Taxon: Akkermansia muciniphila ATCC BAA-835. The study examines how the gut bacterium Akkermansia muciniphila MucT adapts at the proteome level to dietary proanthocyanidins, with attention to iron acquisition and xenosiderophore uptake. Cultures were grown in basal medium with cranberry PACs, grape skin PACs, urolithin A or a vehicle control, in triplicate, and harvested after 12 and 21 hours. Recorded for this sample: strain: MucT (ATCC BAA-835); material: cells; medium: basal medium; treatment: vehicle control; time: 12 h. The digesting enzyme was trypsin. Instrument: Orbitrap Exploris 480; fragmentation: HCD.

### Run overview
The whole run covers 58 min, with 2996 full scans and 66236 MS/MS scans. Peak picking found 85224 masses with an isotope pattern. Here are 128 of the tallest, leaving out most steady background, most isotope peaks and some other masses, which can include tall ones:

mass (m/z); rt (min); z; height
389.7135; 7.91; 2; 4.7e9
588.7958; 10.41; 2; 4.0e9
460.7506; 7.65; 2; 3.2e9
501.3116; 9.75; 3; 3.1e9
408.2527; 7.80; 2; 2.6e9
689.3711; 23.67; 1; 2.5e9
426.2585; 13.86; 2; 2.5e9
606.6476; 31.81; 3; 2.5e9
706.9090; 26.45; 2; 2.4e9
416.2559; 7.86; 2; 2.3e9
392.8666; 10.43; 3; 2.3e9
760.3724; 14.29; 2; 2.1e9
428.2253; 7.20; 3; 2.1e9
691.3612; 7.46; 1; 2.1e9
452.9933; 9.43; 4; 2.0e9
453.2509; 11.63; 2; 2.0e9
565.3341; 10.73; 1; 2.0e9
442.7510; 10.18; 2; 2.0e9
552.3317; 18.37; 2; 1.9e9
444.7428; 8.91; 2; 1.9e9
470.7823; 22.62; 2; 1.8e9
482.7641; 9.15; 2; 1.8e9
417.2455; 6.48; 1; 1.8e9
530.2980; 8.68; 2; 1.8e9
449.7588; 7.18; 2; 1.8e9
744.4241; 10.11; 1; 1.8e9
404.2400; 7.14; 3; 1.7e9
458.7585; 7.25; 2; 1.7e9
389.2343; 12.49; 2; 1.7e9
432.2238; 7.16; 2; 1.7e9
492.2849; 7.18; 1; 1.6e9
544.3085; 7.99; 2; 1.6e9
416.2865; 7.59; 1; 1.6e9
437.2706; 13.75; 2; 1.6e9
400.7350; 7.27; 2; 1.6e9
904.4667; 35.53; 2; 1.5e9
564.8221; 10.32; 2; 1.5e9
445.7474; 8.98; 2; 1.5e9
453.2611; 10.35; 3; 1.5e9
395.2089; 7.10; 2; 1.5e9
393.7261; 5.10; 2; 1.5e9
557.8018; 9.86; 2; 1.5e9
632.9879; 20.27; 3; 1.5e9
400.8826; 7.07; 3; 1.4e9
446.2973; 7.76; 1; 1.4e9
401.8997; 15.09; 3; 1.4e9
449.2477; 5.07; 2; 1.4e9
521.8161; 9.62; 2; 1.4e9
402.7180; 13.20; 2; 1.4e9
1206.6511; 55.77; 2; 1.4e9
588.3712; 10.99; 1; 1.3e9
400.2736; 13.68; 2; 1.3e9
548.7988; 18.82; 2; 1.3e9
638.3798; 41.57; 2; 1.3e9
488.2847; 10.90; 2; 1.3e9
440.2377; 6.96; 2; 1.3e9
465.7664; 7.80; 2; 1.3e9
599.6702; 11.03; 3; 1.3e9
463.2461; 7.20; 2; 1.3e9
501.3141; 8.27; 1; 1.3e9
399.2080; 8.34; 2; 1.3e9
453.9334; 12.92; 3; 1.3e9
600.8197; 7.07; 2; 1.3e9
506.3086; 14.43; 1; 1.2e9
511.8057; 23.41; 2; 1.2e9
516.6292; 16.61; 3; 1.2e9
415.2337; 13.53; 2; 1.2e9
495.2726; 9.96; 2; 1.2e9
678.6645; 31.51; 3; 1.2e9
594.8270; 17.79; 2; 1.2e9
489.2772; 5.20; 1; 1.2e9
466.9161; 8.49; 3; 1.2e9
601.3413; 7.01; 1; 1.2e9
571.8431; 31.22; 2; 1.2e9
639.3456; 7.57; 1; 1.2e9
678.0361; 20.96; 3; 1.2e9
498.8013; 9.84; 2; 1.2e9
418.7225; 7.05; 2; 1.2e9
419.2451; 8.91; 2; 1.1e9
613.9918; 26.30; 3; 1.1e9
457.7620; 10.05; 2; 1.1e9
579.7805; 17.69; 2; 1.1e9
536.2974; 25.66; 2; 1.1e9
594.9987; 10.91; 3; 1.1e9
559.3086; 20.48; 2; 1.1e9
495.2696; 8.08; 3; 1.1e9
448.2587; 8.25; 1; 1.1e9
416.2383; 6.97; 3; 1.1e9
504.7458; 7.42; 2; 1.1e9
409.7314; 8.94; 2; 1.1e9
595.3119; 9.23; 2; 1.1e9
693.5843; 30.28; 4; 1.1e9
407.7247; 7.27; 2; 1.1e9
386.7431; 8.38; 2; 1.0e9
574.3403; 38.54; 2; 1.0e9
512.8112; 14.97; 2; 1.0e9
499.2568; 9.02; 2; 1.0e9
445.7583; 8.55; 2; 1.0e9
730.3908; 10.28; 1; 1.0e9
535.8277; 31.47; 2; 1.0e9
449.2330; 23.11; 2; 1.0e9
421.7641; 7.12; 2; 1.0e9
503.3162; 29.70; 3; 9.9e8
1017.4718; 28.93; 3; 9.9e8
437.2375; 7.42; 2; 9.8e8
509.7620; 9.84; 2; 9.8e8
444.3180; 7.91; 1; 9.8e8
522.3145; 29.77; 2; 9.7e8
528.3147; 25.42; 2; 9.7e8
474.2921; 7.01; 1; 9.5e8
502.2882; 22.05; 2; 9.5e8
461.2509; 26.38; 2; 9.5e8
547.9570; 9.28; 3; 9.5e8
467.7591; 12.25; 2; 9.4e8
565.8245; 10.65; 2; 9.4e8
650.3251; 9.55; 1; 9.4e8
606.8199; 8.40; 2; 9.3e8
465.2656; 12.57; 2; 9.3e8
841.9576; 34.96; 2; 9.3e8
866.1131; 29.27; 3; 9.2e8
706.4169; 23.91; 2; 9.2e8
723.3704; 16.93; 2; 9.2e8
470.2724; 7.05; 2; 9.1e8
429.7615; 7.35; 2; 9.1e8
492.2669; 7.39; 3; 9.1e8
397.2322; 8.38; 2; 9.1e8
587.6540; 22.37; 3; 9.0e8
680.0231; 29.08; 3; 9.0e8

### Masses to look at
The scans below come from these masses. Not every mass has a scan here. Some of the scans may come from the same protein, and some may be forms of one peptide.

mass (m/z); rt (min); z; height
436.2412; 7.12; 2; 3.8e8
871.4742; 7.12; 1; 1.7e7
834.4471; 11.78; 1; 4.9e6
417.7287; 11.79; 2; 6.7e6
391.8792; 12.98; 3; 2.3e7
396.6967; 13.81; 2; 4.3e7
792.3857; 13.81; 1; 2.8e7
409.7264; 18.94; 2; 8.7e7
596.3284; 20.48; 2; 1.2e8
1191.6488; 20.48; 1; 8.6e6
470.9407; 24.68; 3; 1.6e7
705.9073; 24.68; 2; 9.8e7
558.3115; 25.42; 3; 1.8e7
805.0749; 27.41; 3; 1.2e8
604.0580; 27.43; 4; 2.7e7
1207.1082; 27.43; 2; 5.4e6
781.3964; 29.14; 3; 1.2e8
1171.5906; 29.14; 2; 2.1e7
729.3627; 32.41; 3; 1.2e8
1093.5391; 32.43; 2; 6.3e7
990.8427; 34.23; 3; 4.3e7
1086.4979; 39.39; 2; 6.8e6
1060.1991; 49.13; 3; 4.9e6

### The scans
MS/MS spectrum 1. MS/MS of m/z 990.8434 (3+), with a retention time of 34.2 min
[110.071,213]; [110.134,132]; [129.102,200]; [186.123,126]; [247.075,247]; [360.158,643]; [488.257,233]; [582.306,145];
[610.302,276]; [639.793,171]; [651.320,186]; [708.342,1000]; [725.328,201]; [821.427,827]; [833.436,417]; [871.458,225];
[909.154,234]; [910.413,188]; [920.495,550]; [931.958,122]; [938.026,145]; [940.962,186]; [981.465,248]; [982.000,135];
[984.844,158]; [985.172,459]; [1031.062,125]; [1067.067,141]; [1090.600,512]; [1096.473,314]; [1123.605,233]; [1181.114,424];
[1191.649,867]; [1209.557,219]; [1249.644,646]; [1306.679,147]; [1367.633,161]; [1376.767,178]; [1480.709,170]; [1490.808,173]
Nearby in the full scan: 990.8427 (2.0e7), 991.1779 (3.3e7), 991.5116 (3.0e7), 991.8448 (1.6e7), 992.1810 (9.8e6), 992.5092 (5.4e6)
Rank 1: MDIIHDNAADLSALNGKTVAVIGYGAQGR
Confidence: 99%
Matched peaks: y_5 (488.257) | y_6 (651.320) | y_7 (708.342) | y_8 (821.427) | y_9 (920.495) | y_11 (1090.600) | y_12 (1191.649) | y_14 (1376.767) | y_15 (1490.808) | y_19²⁺ (938.026) | y_21²⁺ (1031.062) | y_23²⁺ (1123.605) | y_24²⁺ (1181.114) | y_25²⁺ (1249.644) | b_2 (247.075) | b_3 (360.158) | b_5 (610.302) | b_6 (725.328) | b_8 (910.413) | b_10 (1096.473) | b_11 (1209.557) | b_13 (1367.633) | b_14 (1480.709) | b_18²⁺ (940.962) | b_12-H2O²⁺ (639.793) | b_18-H2O²⁺ (931.958) | a_5 (582.306) | precursor-H2O³⁺ (984.844) | precursor-NH3³⁺ (985.172) | internal GK (186.123) | imm. H (110.071)

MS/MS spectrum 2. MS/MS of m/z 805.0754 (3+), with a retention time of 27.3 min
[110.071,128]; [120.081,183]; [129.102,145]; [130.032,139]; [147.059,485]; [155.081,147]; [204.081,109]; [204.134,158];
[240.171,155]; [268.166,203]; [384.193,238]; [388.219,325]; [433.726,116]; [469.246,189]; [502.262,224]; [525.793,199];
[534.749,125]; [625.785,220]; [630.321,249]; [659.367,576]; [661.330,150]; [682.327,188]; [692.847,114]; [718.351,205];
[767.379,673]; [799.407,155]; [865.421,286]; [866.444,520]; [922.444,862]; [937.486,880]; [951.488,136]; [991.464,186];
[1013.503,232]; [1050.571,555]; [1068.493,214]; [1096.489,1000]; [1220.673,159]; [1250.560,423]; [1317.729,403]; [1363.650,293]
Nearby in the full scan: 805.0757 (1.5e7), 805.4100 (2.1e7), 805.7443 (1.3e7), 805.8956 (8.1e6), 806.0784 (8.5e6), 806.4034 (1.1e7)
Rank 1: RVFEEGFGC[Propionamide]PGLIAVHQNPSGK
Confidence: 90%
Matched peaks: y_2 (204.134) | y_4 (388.219) | y_5 (502.262) | y_6 (630.321) | y_7 (767.379) | y_7²⁺ (384.193) | y_8 (866.444) | y_8²⁺ (433.726) | y_9 (937.486) | y_9²⁺ (469.246) | y_10 (1050.571) | y_10²⁺ (525.793) | y_12 (1220.673) | y_13 (1317.729) | y_13²⁺ (659.367) | b_5 (661.330) | b_6 (718.351) | b_7 (865.421) | b_8 (922.444) | b_9 (1096.489) | b_11 (1250.560) | b_11²⁺ (625.785) | b_12 (1363.650) | b_12²⁺ (682.327) | b_18²⁺ (1013.503) | y_1-H2O (129.102) | b_2-NH3²⁺ (120.081) | a_9 (1068.493) | precursor-NH3³⁺ (799.407) | internal PG (155.081) | internal PGL (268.166) | imm. H (110.071)

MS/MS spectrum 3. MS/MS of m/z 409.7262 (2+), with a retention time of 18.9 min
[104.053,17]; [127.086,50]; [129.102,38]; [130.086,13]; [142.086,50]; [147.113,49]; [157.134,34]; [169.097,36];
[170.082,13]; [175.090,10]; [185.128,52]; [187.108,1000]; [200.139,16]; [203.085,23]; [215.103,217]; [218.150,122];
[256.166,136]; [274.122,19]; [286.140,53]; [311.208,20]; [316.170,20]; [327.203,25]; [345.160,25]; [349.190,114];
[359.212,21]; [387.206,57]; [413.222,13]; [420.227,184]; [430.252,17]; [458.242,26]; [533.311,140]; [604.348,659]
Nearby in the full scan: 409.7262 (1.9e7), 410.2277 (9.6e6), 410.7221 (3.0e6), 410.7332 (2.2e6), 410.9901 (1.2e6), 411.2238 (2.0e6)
Rank 1: DVALAMAK
Confidence: 99%
Matched peaks: y_1 (147.113) | y_2 (218.150) | y_3 (349.190) | y_4 (420.227) | y_5 (533.311) | y_6 (604.348) | b_2 (215.103) | b_3 (286.140) | y_1-H2O (129.102) | y_1-NH3 (130.086) | y_2-H2O (200.139) | a_2 (187.108) | internal AL-CO (157.134) | internal AM-CO (175.090) | internal AL (185.128) | internal AM (203.085) | internal ALA (256.166) | internal AMA (274.122) | internal LAM (316.170) | internal ALAM (387.206) | imm. M (104.053)

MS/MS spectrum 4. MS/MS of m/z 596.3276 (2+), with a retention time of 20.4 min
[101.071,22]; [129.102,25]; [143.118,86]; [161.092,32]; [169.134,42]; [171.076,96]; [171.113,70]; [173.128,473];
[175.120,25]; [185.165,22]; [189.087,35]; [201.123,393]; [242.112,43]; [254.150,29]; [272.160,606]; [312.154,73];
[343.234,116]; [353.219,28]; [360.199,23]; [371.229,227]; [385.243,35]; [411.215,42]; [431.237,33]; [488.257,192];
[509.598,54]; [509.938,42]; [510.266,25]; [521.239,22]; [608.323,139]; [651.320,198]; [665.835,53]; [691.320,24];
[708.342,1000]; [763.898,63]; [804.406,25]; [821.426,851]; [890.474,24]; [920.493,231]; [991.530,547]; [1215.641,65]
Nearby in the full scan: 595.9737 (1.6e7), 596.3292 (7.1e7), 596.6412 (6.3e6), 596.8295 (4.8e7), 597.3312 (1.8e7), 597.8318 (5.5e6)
Relative to scan 1, the neutral mass is about 1778.87 Da lighter. Recurring here: scan 1's y_5, y_6, y_7, y_8 and y_9.
Rank 1: TVAVIGYGAQGR
Confidence: 99%
Matched peaks: y_1 (175.120) | y_3 (360.199) | y_4 (431.237) | y_5 (488.257) | y_6 (651.320) | y_7 (708.342) | y_8 (821.426) | y_8²⁺ (411.215) | y_9 (920.493) | y_10 (991.530) | b_2 (201.123) | b_3 (272.160) | b_4 (371.229) | y_7-NH3 (691.320) | y_8-NH3 (804.406) | b_3-H2O (254.150) | b_4-H2O (353.219) | a_2 (173.128) | a_4 (343.234) | internal VA-CO (143.118) | internal VA (171.113) | imm. Q (101.071)

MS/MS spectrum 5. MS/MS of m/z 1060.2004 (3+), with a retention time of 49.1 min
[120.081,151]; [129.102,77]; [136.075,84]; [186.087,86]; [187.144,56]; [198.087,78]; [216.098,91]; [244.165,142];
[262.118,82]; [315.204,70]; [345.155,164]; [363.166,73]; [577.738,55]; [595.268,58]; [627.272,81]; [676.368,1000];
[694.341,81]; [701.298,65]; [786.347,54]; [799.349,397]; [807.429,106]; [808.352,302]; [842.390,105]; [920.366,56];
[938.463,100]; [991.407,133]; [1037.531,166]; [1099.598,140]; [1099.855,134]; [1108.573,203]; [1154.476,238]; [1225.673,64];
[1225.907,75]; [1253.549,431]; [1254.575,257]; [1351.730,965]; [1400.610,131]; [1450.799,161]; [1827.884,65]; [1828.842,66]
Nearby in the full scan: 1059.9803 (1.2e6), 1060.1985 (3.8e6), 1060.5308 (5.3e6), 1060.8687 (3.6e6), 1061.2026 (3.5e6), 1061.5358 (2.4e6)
Rank 1: TLC[Propionamide]CSHGFAYVFNTIVPPADVDVIMVAPK
Confidence: 35%
Matched peaks: y_2 (244.165) | y_3 (315.204) | y_13 (1351.730) | y_13²⁺ (676.368) | y_14 (1450.799) | b_8 (920.366) | b_9 (991.407) | b_10 (1154.476) | b_10²⁺ (577.738) | b_11 (1253.549) | b_11²⁺ (627.272) | b_12 (1400.610) | b_14²⁺ (808.352) | b_16 (1827.884) | y_1-H2O (129.102) | b_14-H2O²⁺ (799.349) | a_2 (187.144) | internal NT-H2O (198.087) | internal NT (216.098) | internal FN (262.118) | internal FNT-H2O (345.155) | internal FNT (363.166) | internal PPADVD (595.268) | imm. F (120.081) | imm. Y (136.075)

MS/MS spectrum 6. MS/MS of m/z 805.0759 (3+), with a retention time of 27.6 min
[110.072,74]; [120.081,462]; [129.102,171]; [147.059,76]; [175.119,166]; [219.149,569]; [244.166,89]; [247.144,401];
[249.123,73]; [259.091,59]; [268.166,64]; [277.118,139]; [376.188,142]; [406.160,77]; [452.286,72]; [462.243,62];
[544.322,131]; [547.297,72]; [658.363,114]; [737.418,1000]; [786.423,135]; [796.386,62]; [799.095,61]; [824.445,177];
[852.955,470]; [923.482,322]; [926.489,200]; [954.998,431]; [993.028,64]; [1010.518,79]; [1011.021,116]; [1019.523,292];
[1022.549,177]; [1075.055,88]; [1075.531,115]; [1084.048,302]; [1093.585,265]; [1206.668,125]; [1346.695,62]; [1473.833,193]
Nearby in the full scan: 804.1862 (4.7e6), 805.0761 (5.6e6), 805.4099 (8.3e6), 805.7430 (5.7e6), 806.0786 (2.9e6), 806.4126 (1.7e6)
Rank 1: VFEEGFGCPGLIAVHQNPSGKAR
Confidence: 90%
Matched peaks: y_1 (175.119) | y_10 (1093.585) | y_10²⁺ (547.297) | y_16²⁺ (824.445) | y_17²⁺ (852.955) | y_18²⁺ (926.489) | y_19²⁺ (954.998) | y_20²⁺ (1019.523) | y_21²⁺ (1084.048) | b_2 (247.144) | b_3 (376.188) | y_20-H2O²⁺ (1010.518) | y_20-NH3²⁺ (1011.021) | b_21-H2O²⁺ (1075.531) | a_2 (219.149) | internal FE-CO (249.123) | internal EE (259.091) | internal PGL (268.166) | internal FE (277.118) | internal FEE (406.160) | internal PGLIA (452.286) | imm. H (110.072) | imm. F (120.081)

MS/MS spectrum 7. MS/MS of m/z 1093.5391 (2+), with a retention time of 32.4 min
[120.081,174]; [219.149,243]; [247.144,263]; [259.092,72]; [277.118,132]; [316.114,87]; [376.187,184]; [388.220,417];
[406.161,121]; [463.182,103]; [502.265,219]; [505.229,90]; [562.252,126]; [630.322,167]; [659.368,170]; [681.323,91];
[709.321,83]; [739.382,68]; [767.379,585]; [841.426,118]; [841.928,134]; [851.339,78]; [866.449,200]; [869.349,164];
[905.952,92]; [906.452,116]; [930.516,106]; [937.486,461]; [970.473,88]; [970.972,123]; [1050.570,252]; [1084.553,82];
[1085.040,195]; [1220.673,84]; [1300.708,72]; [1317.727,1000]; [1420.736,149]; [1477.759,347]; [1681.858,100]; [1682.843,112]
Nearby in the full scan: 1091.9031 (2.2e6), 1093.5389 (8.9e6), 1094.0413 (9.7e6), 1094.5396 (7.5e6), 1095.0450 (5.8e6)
Relative to scan 6, this peptide measures about 227.14 Da lighter. Shared peaks include that scan's b_2 and b_3. Moved by the same mass, divided by the ion's charge: scan 6's y_10 to 866.449 (y_8 here), y_17²⁺ to 739.382 (y_15²⁺ here), y_19²⁺ to 841.426 (y_17²⁺ here), y_20²⁺ to 905.952 (y_18²⁺ here), y_21²⁺ to 970.473 (y_19²⁺ here).
Rank 1: VFEEGFGCPGLIAVHQNPSGK
Confidence: 99%
Matched peaks: y_4 (388.220) | y_5 (502.265) | y_6 (630.322) | y_7 (767.379) | y_8 (866.449) | y_9 (937.486) | y_10 (1050.570) | y_12 (1220.673) | y_13 (1317.727) | y_13²⁺ (659.368) | y_14 (1420.736) | y_15 (1477.759) | y_15²⁺ (739.382) | y_17 (1681.858) | y_17²⁺ (841.426) | y_18²⁺ (905.952) | y_19²⁺ (970.473) | b_2 (247.144) | b_3 (376.187) | b_4 (505.229) | b_5 (562.252) | b_6 (709.321) | b_8 (869.349) | y_13-NH3 (1300.708) | b_8-H2O (851.339) | a_2 (219.149) | a_6 (681.323) | internal EE (259.092) | internal FE (277.118) | internal EEG (316.114) | internal FEE (406.161) | internal FEEG (463.182) | imm. F (120.081) | y_17²⁺ 13C (841.928) | y_18²⁺ 13C (906.452) | y_19²⁺ 13C (970.972)

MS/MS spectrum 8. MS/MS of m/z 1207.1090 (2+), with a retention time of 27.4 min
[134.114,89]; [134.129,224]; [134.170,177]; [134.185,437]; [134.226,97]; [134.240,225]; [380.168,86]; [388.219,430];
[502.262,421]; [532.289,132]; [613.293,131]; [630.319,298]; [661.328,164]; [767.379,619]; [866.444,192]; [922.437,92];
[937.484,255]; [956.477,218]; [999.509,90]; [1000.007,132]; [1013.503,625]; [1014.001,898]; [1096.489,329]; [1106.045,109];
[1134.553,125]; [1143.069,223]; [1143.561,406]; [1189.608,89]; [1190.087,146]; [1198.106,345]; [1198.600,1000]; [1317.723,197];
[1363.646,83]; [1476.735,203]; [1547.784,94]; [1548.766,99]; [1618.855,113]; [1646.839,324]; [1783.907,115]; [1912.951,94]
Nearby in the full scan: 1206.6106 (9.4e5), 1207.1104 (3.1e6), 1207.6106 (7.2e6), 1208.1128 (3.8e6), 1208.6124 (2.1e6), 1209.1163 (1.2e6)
Same neutral mass as scan 2, at another charge and at about the same time. The peaks in common include that scan's b_18²⁺, y_4, y_5, y_6, y_7, y_8, y_9 and y_13.
Rank 1: RVFEEGFGC[Propionamide]PGLIAVHQNPSGK
Confidence: 90%
Matched peaks: y_4 (388.219) | y_5 (502.262) | y_6 (630.319) | y_7 (767.379) | y_8 (866.444) | y_9 (937.484) | y_13 (1317.723) | b_4 (532.289) | b_5 (661.328) | b_8 (922.437) | b_9 (1096.489) | b_12 (1363.646) | b_13 (1476.735) | b_14 (1547.784) | b_15 (1646.839) | b_16 (1783.907) | b_17²⁺ (956.477) | b_18²⁺ (1013.503) | y_6-NH3 (613.293) | precursor-H2O²⁺ (1198.106) | precursor-NH3²⁺ (1198.600) | internal HQN (380.168) | b_18²⁺ 13C (1014.001)

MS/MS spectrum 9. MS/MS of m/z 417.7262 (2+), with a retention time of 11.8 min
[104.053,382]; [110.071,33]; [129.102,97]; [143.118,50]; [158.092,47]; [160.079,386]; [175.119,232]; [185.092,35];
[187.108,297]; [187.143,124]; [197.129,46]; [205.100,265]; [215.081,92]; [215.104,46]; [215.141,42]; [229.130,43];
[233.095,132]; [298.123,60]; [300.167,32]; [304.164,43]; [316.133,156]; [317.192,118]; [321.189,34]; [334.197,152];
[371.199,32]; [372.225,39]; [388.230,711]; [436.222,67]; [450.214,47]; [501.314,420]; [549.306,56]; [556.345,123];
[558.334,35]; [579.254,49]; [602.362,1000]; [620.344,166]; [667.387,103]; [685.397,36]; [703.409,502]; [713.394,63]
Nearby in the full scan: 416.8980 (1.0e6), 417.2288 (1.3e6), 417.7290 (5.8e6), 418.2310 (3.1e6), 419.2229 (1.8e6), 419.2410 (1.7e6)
Compared with scan 3, this peptide measures about 16.00 Da heavier. The peaks in common include scan 3's b_2. Shifted by that mass: that scan's y_4 to 436.222, y_5 to 549.306, y_6 to 620.344.
Rank 1: DVALAM[Oxidation]AK
Confidence: 90%
Matched peaks: y_4 (436.222) | y_5 (549.306) | y_6 (620.344) | b_2 (215.104) | y_1-H2O (129.102) | y_4-CH4SO (372.225) | y_6-CH4SO (556.345) | a_2 (187.108) | imm. M (104.053)

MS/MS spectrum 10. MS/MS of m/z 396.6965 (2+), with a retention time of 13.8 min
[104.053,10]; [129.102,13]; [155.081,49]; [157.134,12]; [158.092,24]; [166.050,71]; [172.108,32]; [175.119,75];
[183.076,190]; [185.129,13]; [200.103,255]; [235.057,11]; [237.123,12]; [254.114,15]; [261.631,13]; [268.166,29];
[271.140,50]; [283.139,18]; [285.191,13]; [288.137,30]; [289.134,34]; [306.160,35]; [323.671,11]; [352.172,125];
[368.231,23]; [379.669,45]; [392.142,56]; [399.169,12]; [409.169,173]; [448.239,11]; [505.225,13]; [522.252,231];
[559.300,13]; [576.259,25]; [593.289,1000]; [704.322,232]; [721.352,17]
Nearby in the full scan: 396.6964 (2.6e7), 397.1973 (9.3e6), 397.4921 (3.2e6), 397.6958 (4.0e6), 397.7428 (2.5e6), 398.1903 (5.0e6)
Rank 1: AQALCMR
Confidence: 99%
Matched peaks: y_1 (175.119) | y_2 (306.160) | y_3 (409.169) | y_4 (522.252) | y_4²⁺ (261.631) | y_5 (593.289) | y_6 (721.352) | b_2 (200.103) | b_3 (271.140) | y_1-NH3 (158.092) | y_2-NH3 (289.134) | y_3-NH3 (392.142) | y_4-NH3 (505.225) | y_5-NH3 (576.259) | y_6-NH3 (704.322) | b_2-NH3 (183.076) | b_3-NH3 (254.114) | a_2 (172.108) | internal AL-CO (157.134) | internal AL (185.129) | internal CM (235.057) | internal ALC (288.137) | imm. M (104.053)

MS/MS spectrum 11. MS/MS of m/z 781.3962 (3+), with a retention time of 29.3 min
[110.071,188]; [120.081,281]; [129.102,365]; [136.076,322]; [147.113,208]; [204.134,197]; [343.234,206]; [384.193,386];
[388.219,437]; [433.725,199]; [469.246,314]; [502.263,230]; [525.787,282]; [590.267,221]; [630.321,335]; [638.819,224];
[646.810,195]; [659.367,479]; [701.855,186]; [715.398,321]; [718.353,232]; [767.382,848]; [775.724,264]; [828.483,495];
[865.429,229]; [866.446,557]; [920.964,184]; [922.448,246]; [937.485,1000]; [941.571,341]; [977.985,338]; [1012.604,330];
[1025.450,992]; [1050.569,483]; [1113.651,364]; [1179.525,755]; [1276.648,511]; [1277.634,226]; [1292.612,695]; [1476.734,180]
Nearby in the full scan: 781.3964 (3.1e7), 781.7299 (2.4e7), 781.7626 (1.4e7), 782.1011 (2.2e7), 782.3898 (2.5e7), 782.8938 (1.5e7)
Compared with scan 8, the neutral mass is about 71.04 Da lighter. The peaks in common include scan 8's b_8, y_4, y_5, y_6, y_7, y_8 and y_9. Moved by the same mass, divided by the ion's charge: scan 8's b_9 to 1025.450, b_12 to 1292.612, b_14 to 1476.734, b_17²⁺ to 920.964, b_18²⁺ to 977.985.
Rank 1: RVFEEGFGCPGLIAVHQNPSGK
Confidence: 99%
Matched peaks: y_1 (147.113) | y_2 (204.134) | y_4 (388.219) | y_5 (502.263) | y_6 (630.321) | y_7 (767.382) | y_7²⁺ (384.193) | y_8 (866.446) | y_8²⁺ (433.725) | y_9 (937.485) | y_9²⁺ (469.246) | y_10 (1050.569) | y_10²⁺ (525.787) | y_13²⁺ (659.367) | b_6 (718.353) | b_7 (865.429) | b_8 (922.448) | b_9 (1025.450) | b_11 (1179.525) | b_11²⁺ (590.267) | b_12 (1292.612) | b_12²⁺ (646.810) | b_14 (1476.734) | b_17²⁺ (920.964) | b_18²⁺ (977.985) | y_1-H2O (129.102) | b_2-NH3²⁺ (120.081) | precursor-NH3³⁺ (775.724) | imm. H (110.071)
Likely also present: KKLDGFNYTYTALLEDKPVK [z=3] - y_3 (343.234) | y_6 (715.398) | y_7 (828.483) | y_8 (941.571) | y_9 (1012.604) | y_10 (1113.651)

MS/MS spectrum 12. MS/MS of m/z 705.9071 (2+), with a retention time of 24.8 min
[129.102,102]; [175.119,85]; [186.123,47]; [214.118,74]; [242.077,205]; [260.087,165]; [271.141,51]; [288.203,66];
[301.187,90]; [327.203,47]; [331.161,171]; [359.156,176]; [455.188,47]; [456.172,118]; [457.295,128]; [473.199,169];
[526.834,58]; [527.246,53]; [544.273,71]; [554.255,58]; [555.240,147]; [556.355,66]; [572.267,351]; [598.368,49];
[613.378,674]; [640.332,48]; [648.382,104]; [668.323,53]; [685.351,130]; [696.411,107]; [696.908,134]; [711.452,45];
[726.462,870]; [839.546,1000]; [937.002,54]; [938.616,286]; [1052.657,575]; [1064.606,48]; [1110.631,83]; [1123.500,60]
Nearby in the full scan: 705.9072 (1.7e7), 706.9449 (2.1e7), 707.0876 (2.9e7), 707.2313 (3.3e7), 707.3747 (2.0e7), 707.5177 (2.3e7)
Rank 1: DSGVNVIIGVRPGK
Confidence: 99%
Matched peaks: y_3 (301.187) | y_5 (556.355) | y_6 (613.378) | y_7 (726.462) | y_8 (839.546) | y_9 (938.616) | y_10 (1052.657) | y_10²⁺ (526.834) | b_3 (260.087) | b_4 (359.156) | b_5 (473.199) | b_6 (572.267) | b_7 (685.351) | b_11 (1110.631) | y_1-H2O (129.102) | y_2-H2O (186.123) | b_3-H2O (242.077) | b_5-H2O (455.188) | b_5-NH3 (456.172) | b_6-H2O (554.255) | b_6-NH3 (555.240) | b_7-NH3 (668.323) | a_4 (331.161) | a_6 (544.273) | internal VN (214.118) | internal GVN (271.141) | internal NVI (327.203)

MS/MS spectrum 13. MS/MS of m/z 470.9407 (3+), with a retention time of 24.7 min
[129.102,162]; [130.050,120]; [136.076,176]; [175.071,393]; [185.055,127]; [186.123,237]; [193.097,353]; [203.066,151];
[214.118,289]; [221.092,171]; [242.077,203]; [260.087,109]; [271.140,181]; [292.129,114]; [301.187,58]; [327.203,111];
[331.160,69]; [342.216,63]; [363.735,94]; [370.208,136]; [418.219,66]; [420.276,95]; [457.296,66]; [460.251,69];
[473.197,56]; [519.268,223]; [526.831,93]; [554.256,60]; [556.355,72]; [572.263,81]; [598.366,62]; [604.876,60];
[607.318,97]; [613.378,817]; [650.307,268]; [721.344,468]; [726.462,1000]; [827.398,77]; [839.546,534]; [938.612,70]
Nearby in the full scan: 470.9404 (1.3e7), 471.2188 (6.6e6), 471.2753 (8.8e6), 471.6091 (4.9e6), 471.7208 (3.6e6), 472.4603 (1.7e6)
The same neutral mass as scan 12, in a different charge state and at about the same time. Recurring here: that scan's b_6, y_3, y_5, y_6, y_7, y_8, y_9 and y_10²⁺.
Rank 1: DSGVNVIIGVRPGK
Confidence: 99%
Matched peaks: y_3 (301.187) | y_5 (556.355) | y_6 (613.378) | y_7 (726.462) | y_7²⁺ (363.735) | y_8 (839.546) | y_8²⁺ (420.276) | y_9 (938.612) | y_10²⁺ (526.831) | y_12²⁺ (604.876) | b_2 (203.066) | b_3 (260.087) | b_5 (473.197) | b_6 (572.263) | y_1-H2O (129.102) | y_2-H2O (186.123) | b_2-H2O (185.055) | b_3-H2O (242.077) | b_6-H2O (554.256) | a_2 (175.071) | internal VN (214.118) | internal GVN (271.140) | internal NVI (327.203) | internal GVNV (370.208)
Likely also present: GYAMTGWR [z=2] - b_2 (221.092) | b_3 (292.129) | y_3 (418.219) | y_4 (519.268) | y_5 (650.307) | y_6 (721.344)

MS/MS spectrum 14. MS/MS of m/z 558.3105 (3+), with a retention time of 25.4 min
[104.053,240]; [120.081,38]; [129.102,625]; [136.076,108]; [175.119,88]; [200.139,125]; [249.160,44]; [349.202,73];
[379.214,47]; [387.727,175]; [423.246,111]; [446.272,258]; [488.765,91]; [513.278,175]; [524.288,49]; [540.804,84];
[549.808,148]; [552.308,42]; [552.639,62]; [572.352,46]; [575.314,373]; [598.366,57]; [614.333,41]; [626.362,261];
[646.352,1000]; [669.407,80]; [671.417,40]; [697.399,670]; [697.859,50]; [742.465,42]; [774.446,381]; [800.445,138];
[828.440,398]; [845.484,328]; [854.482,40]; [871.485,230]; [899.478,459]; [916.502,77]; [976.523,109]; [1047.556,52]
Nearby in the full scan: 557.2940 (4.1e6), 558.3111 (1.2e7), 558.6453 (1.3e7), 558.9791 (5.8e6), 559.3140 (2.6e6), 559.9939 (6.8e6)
Rank 1: ARDVALAMAKAEGLTR
Confidence: 99%
Matched peaks: y_1 (175.119) | y_4 (446.272) | y_5 (575.314) | y_6 (646.352) | y_7 (774.446) | y_7²⁺ (387.727) | y_8 (845.484) | y_8²⁺ (423.246) | y_9 (976.523) | y_9²⁺ (488.765) | y_10 (1047.556) | y_10²⁺ (524.288) | b_5 (513.278) | b_6 (626.362) | b_7 (697.399) | b_7²⁺ (349.202) | b_8 (828.440) | b_9 (899.478) | b_11²⁺ (549.808) | b_12²⁺ (614.333) | y_7-NH3²⁺ (379.214) | b_11-H2O²⁺ (540.804) | a_6 (598.366) | a_7 (669.407) | a_8 (800.445) | a_9 (871.485) | precursor-H2O³⁺ (552.308) | precursor-NH3³⁺ (552.639) | internal AK (200.139) | imm. M (104.053)

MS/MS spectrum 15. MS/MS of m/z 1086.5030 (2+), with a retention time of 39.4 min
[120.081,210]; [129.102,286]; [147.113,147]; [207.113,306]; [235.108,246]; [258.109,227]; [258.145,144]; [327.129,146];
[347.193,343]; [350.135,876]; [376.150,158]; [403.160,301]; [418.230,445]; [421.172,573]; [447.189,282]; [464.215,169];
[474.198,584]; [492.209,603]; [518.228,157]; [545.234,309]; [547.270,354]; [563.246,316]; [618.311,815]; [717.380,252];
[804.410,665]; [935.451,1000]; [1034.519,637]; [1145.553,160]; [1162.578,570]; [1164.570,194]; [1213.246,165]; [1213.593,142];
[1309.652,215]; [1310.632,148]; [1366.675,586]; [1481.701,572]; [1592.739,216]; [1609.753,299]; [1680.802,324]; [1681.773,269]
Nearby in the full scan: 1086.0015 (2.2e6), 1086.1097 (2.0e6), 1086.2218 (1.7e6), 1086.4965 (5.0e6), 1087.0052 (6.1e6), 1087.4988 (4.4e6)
Rank 1: SFDAAAQDGFQVMSVAEAAEK
Confidence: 99%
Matched peaks: y_1 (147.113) | y_3 (347.193) | y_4 (418.230) | y_5 (547.270) | y_6 (618.311) | y_7 (717.380) | y_8 (804.410) | y_9 (935.451) | y_10 (1034.519) | y_11 (1162.578) | y_12 (1309.652) | y_13 (1366.675) | y_14 (1481.701) | y_15 (1609.753) | y_16 (1680.802) | b_2 (235.108) | b_3 (350.135) | b_4 (421.172) | b_5 (492.209) | b_6 (563.246) | y_1-H2O (129.102) | y_2-H2O (258.145) | y_11-NH3 (1145.553) | y_15-NH3 (1592.739) | b_4-H2O (403.160) | b_5-H2O (474.198) | b_6-H2O (545.234) | a_2 (207.113) | a_5 (464.215) | internal DAA (258.109) | imm. F (120.081)

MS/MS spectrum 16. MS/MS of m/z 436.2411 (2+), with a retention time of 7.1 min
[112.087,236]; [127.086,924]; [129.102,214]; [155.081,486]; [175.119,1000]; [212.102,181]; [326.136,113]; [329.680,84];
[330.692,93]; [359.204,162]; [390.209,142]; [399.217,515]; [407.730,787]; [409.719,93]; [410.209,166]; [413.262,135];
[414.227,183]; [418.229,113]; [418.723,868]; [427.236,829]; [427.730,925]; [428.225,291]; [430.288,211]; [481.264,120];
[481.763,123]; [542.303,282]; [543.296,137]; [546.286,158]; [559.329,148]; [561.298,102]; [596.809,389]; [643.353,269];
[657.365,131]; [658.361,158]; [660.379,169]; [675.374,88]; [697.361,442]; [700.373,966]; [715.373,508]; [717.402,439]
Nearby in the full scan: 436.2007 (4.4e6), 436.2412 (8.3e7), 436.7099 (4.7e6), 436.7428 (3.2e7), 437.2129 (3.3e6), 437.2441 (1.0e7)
Rank 1: GPGTEVRR
Confidence: 99%
Matched peaks: y_1 (175.119) | y_3 (430.288) | y_4 (559.329) | y_5 (660.379) | y_5²⁺ (330.692) | y_6 (717.402) | y_6²⁺ (359.204) | y_7²⁺ (407.730) | b_2 (155.081) | b_3 (212.102) | b_7 (697.361) | y_3-NH3 (413.262) | y_4-NH3 (542.303) | y_5-NH3 (643.353) | y_6-NH3 (700.373) | y_7-NH3²⁺ (399.217) | a_2 (127.086) | precursor-H2O²⁺ (427.236) | precursor-NH3²⁺ (427.730) | imm. R-NH3 (112.087)

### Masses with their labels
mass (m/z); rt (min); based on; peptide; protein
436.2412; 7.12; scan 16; GPGTEVRR; ilvC
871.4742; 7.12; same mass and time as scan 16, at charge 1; GPGTEVRR; ilvC
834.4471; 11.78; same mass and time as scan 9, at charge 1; DVALAM[Oxidation]AK; ilvC
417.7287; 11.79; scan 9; DVALAM[Oxidation]AK; ilvC
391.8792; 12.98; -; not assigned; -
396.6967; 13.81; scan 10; AQALCMR; ilvC
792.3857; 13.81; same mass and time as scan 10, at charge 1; AQALCMR; ilvC
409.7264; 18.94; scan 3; DVALAMAK; ilvC
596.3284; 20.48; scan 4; TVAVIGYGAQGR; ilvC
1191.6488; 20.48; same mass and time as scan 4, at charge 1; TVAVIGYGAQGR; ilvC
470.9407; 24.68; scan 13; DSGVNVIIGVRPGK; ilvC
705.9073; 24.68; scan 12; DSGVNVIIGVRPGK; ilvC
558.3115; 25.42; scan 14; ARDVALAMAKAEGLTR; ilvC
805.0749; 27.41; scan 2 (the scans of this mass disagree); RVFEEGFGC[Propionamide]PGLIAVHQNPSGK; ilvC
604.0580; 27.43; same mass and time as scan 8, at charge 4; RVFEEGFGC[Propionamide]PGLIAVHQNPSGK; ilvC
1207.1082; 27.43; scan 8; RVFEEGFGC[Propionamide]PGLIAVHQNPSGK; ilvC
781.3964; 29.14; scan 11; RVFEEGFGCPGLIAVHQNPSGK; ilvC
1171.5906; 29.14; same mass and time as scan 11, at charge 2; RVFEEGFGCPGLIAVHQNPSGK; ilvC
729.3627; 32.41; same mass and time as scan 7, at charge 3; VFEEGFGCPGLIAVHQNPSGK; ilvC
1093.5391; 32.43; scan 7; VFEEGFGCPGLIAVHQNPSGK; ilvC
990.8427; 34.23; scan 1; MDIIHDNAADLSALNGKTVAVIGYGAQGR; ilvC
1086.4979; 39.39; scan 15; SFDAAAQDGFQVMSVAEAAEK; ilvC
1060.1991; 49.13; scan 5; TLC[Propionamide]CSHGFAYVFNTIVPPADVDVIMVAPK (only a guess); ilvC, if the peptide is right

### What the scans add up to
- Scans 1, 2, 3, 4, 6, 7, 8, 9, 10, 11, 12, 13, 14, 15 and 16: 11 peptides of Ketol-acid reductoisomerase (NADP(+)) (ilvC, B2URB8). These scans cover residues 1-71 and 130-174 of its 326 residues. Scan 5 may belong here too.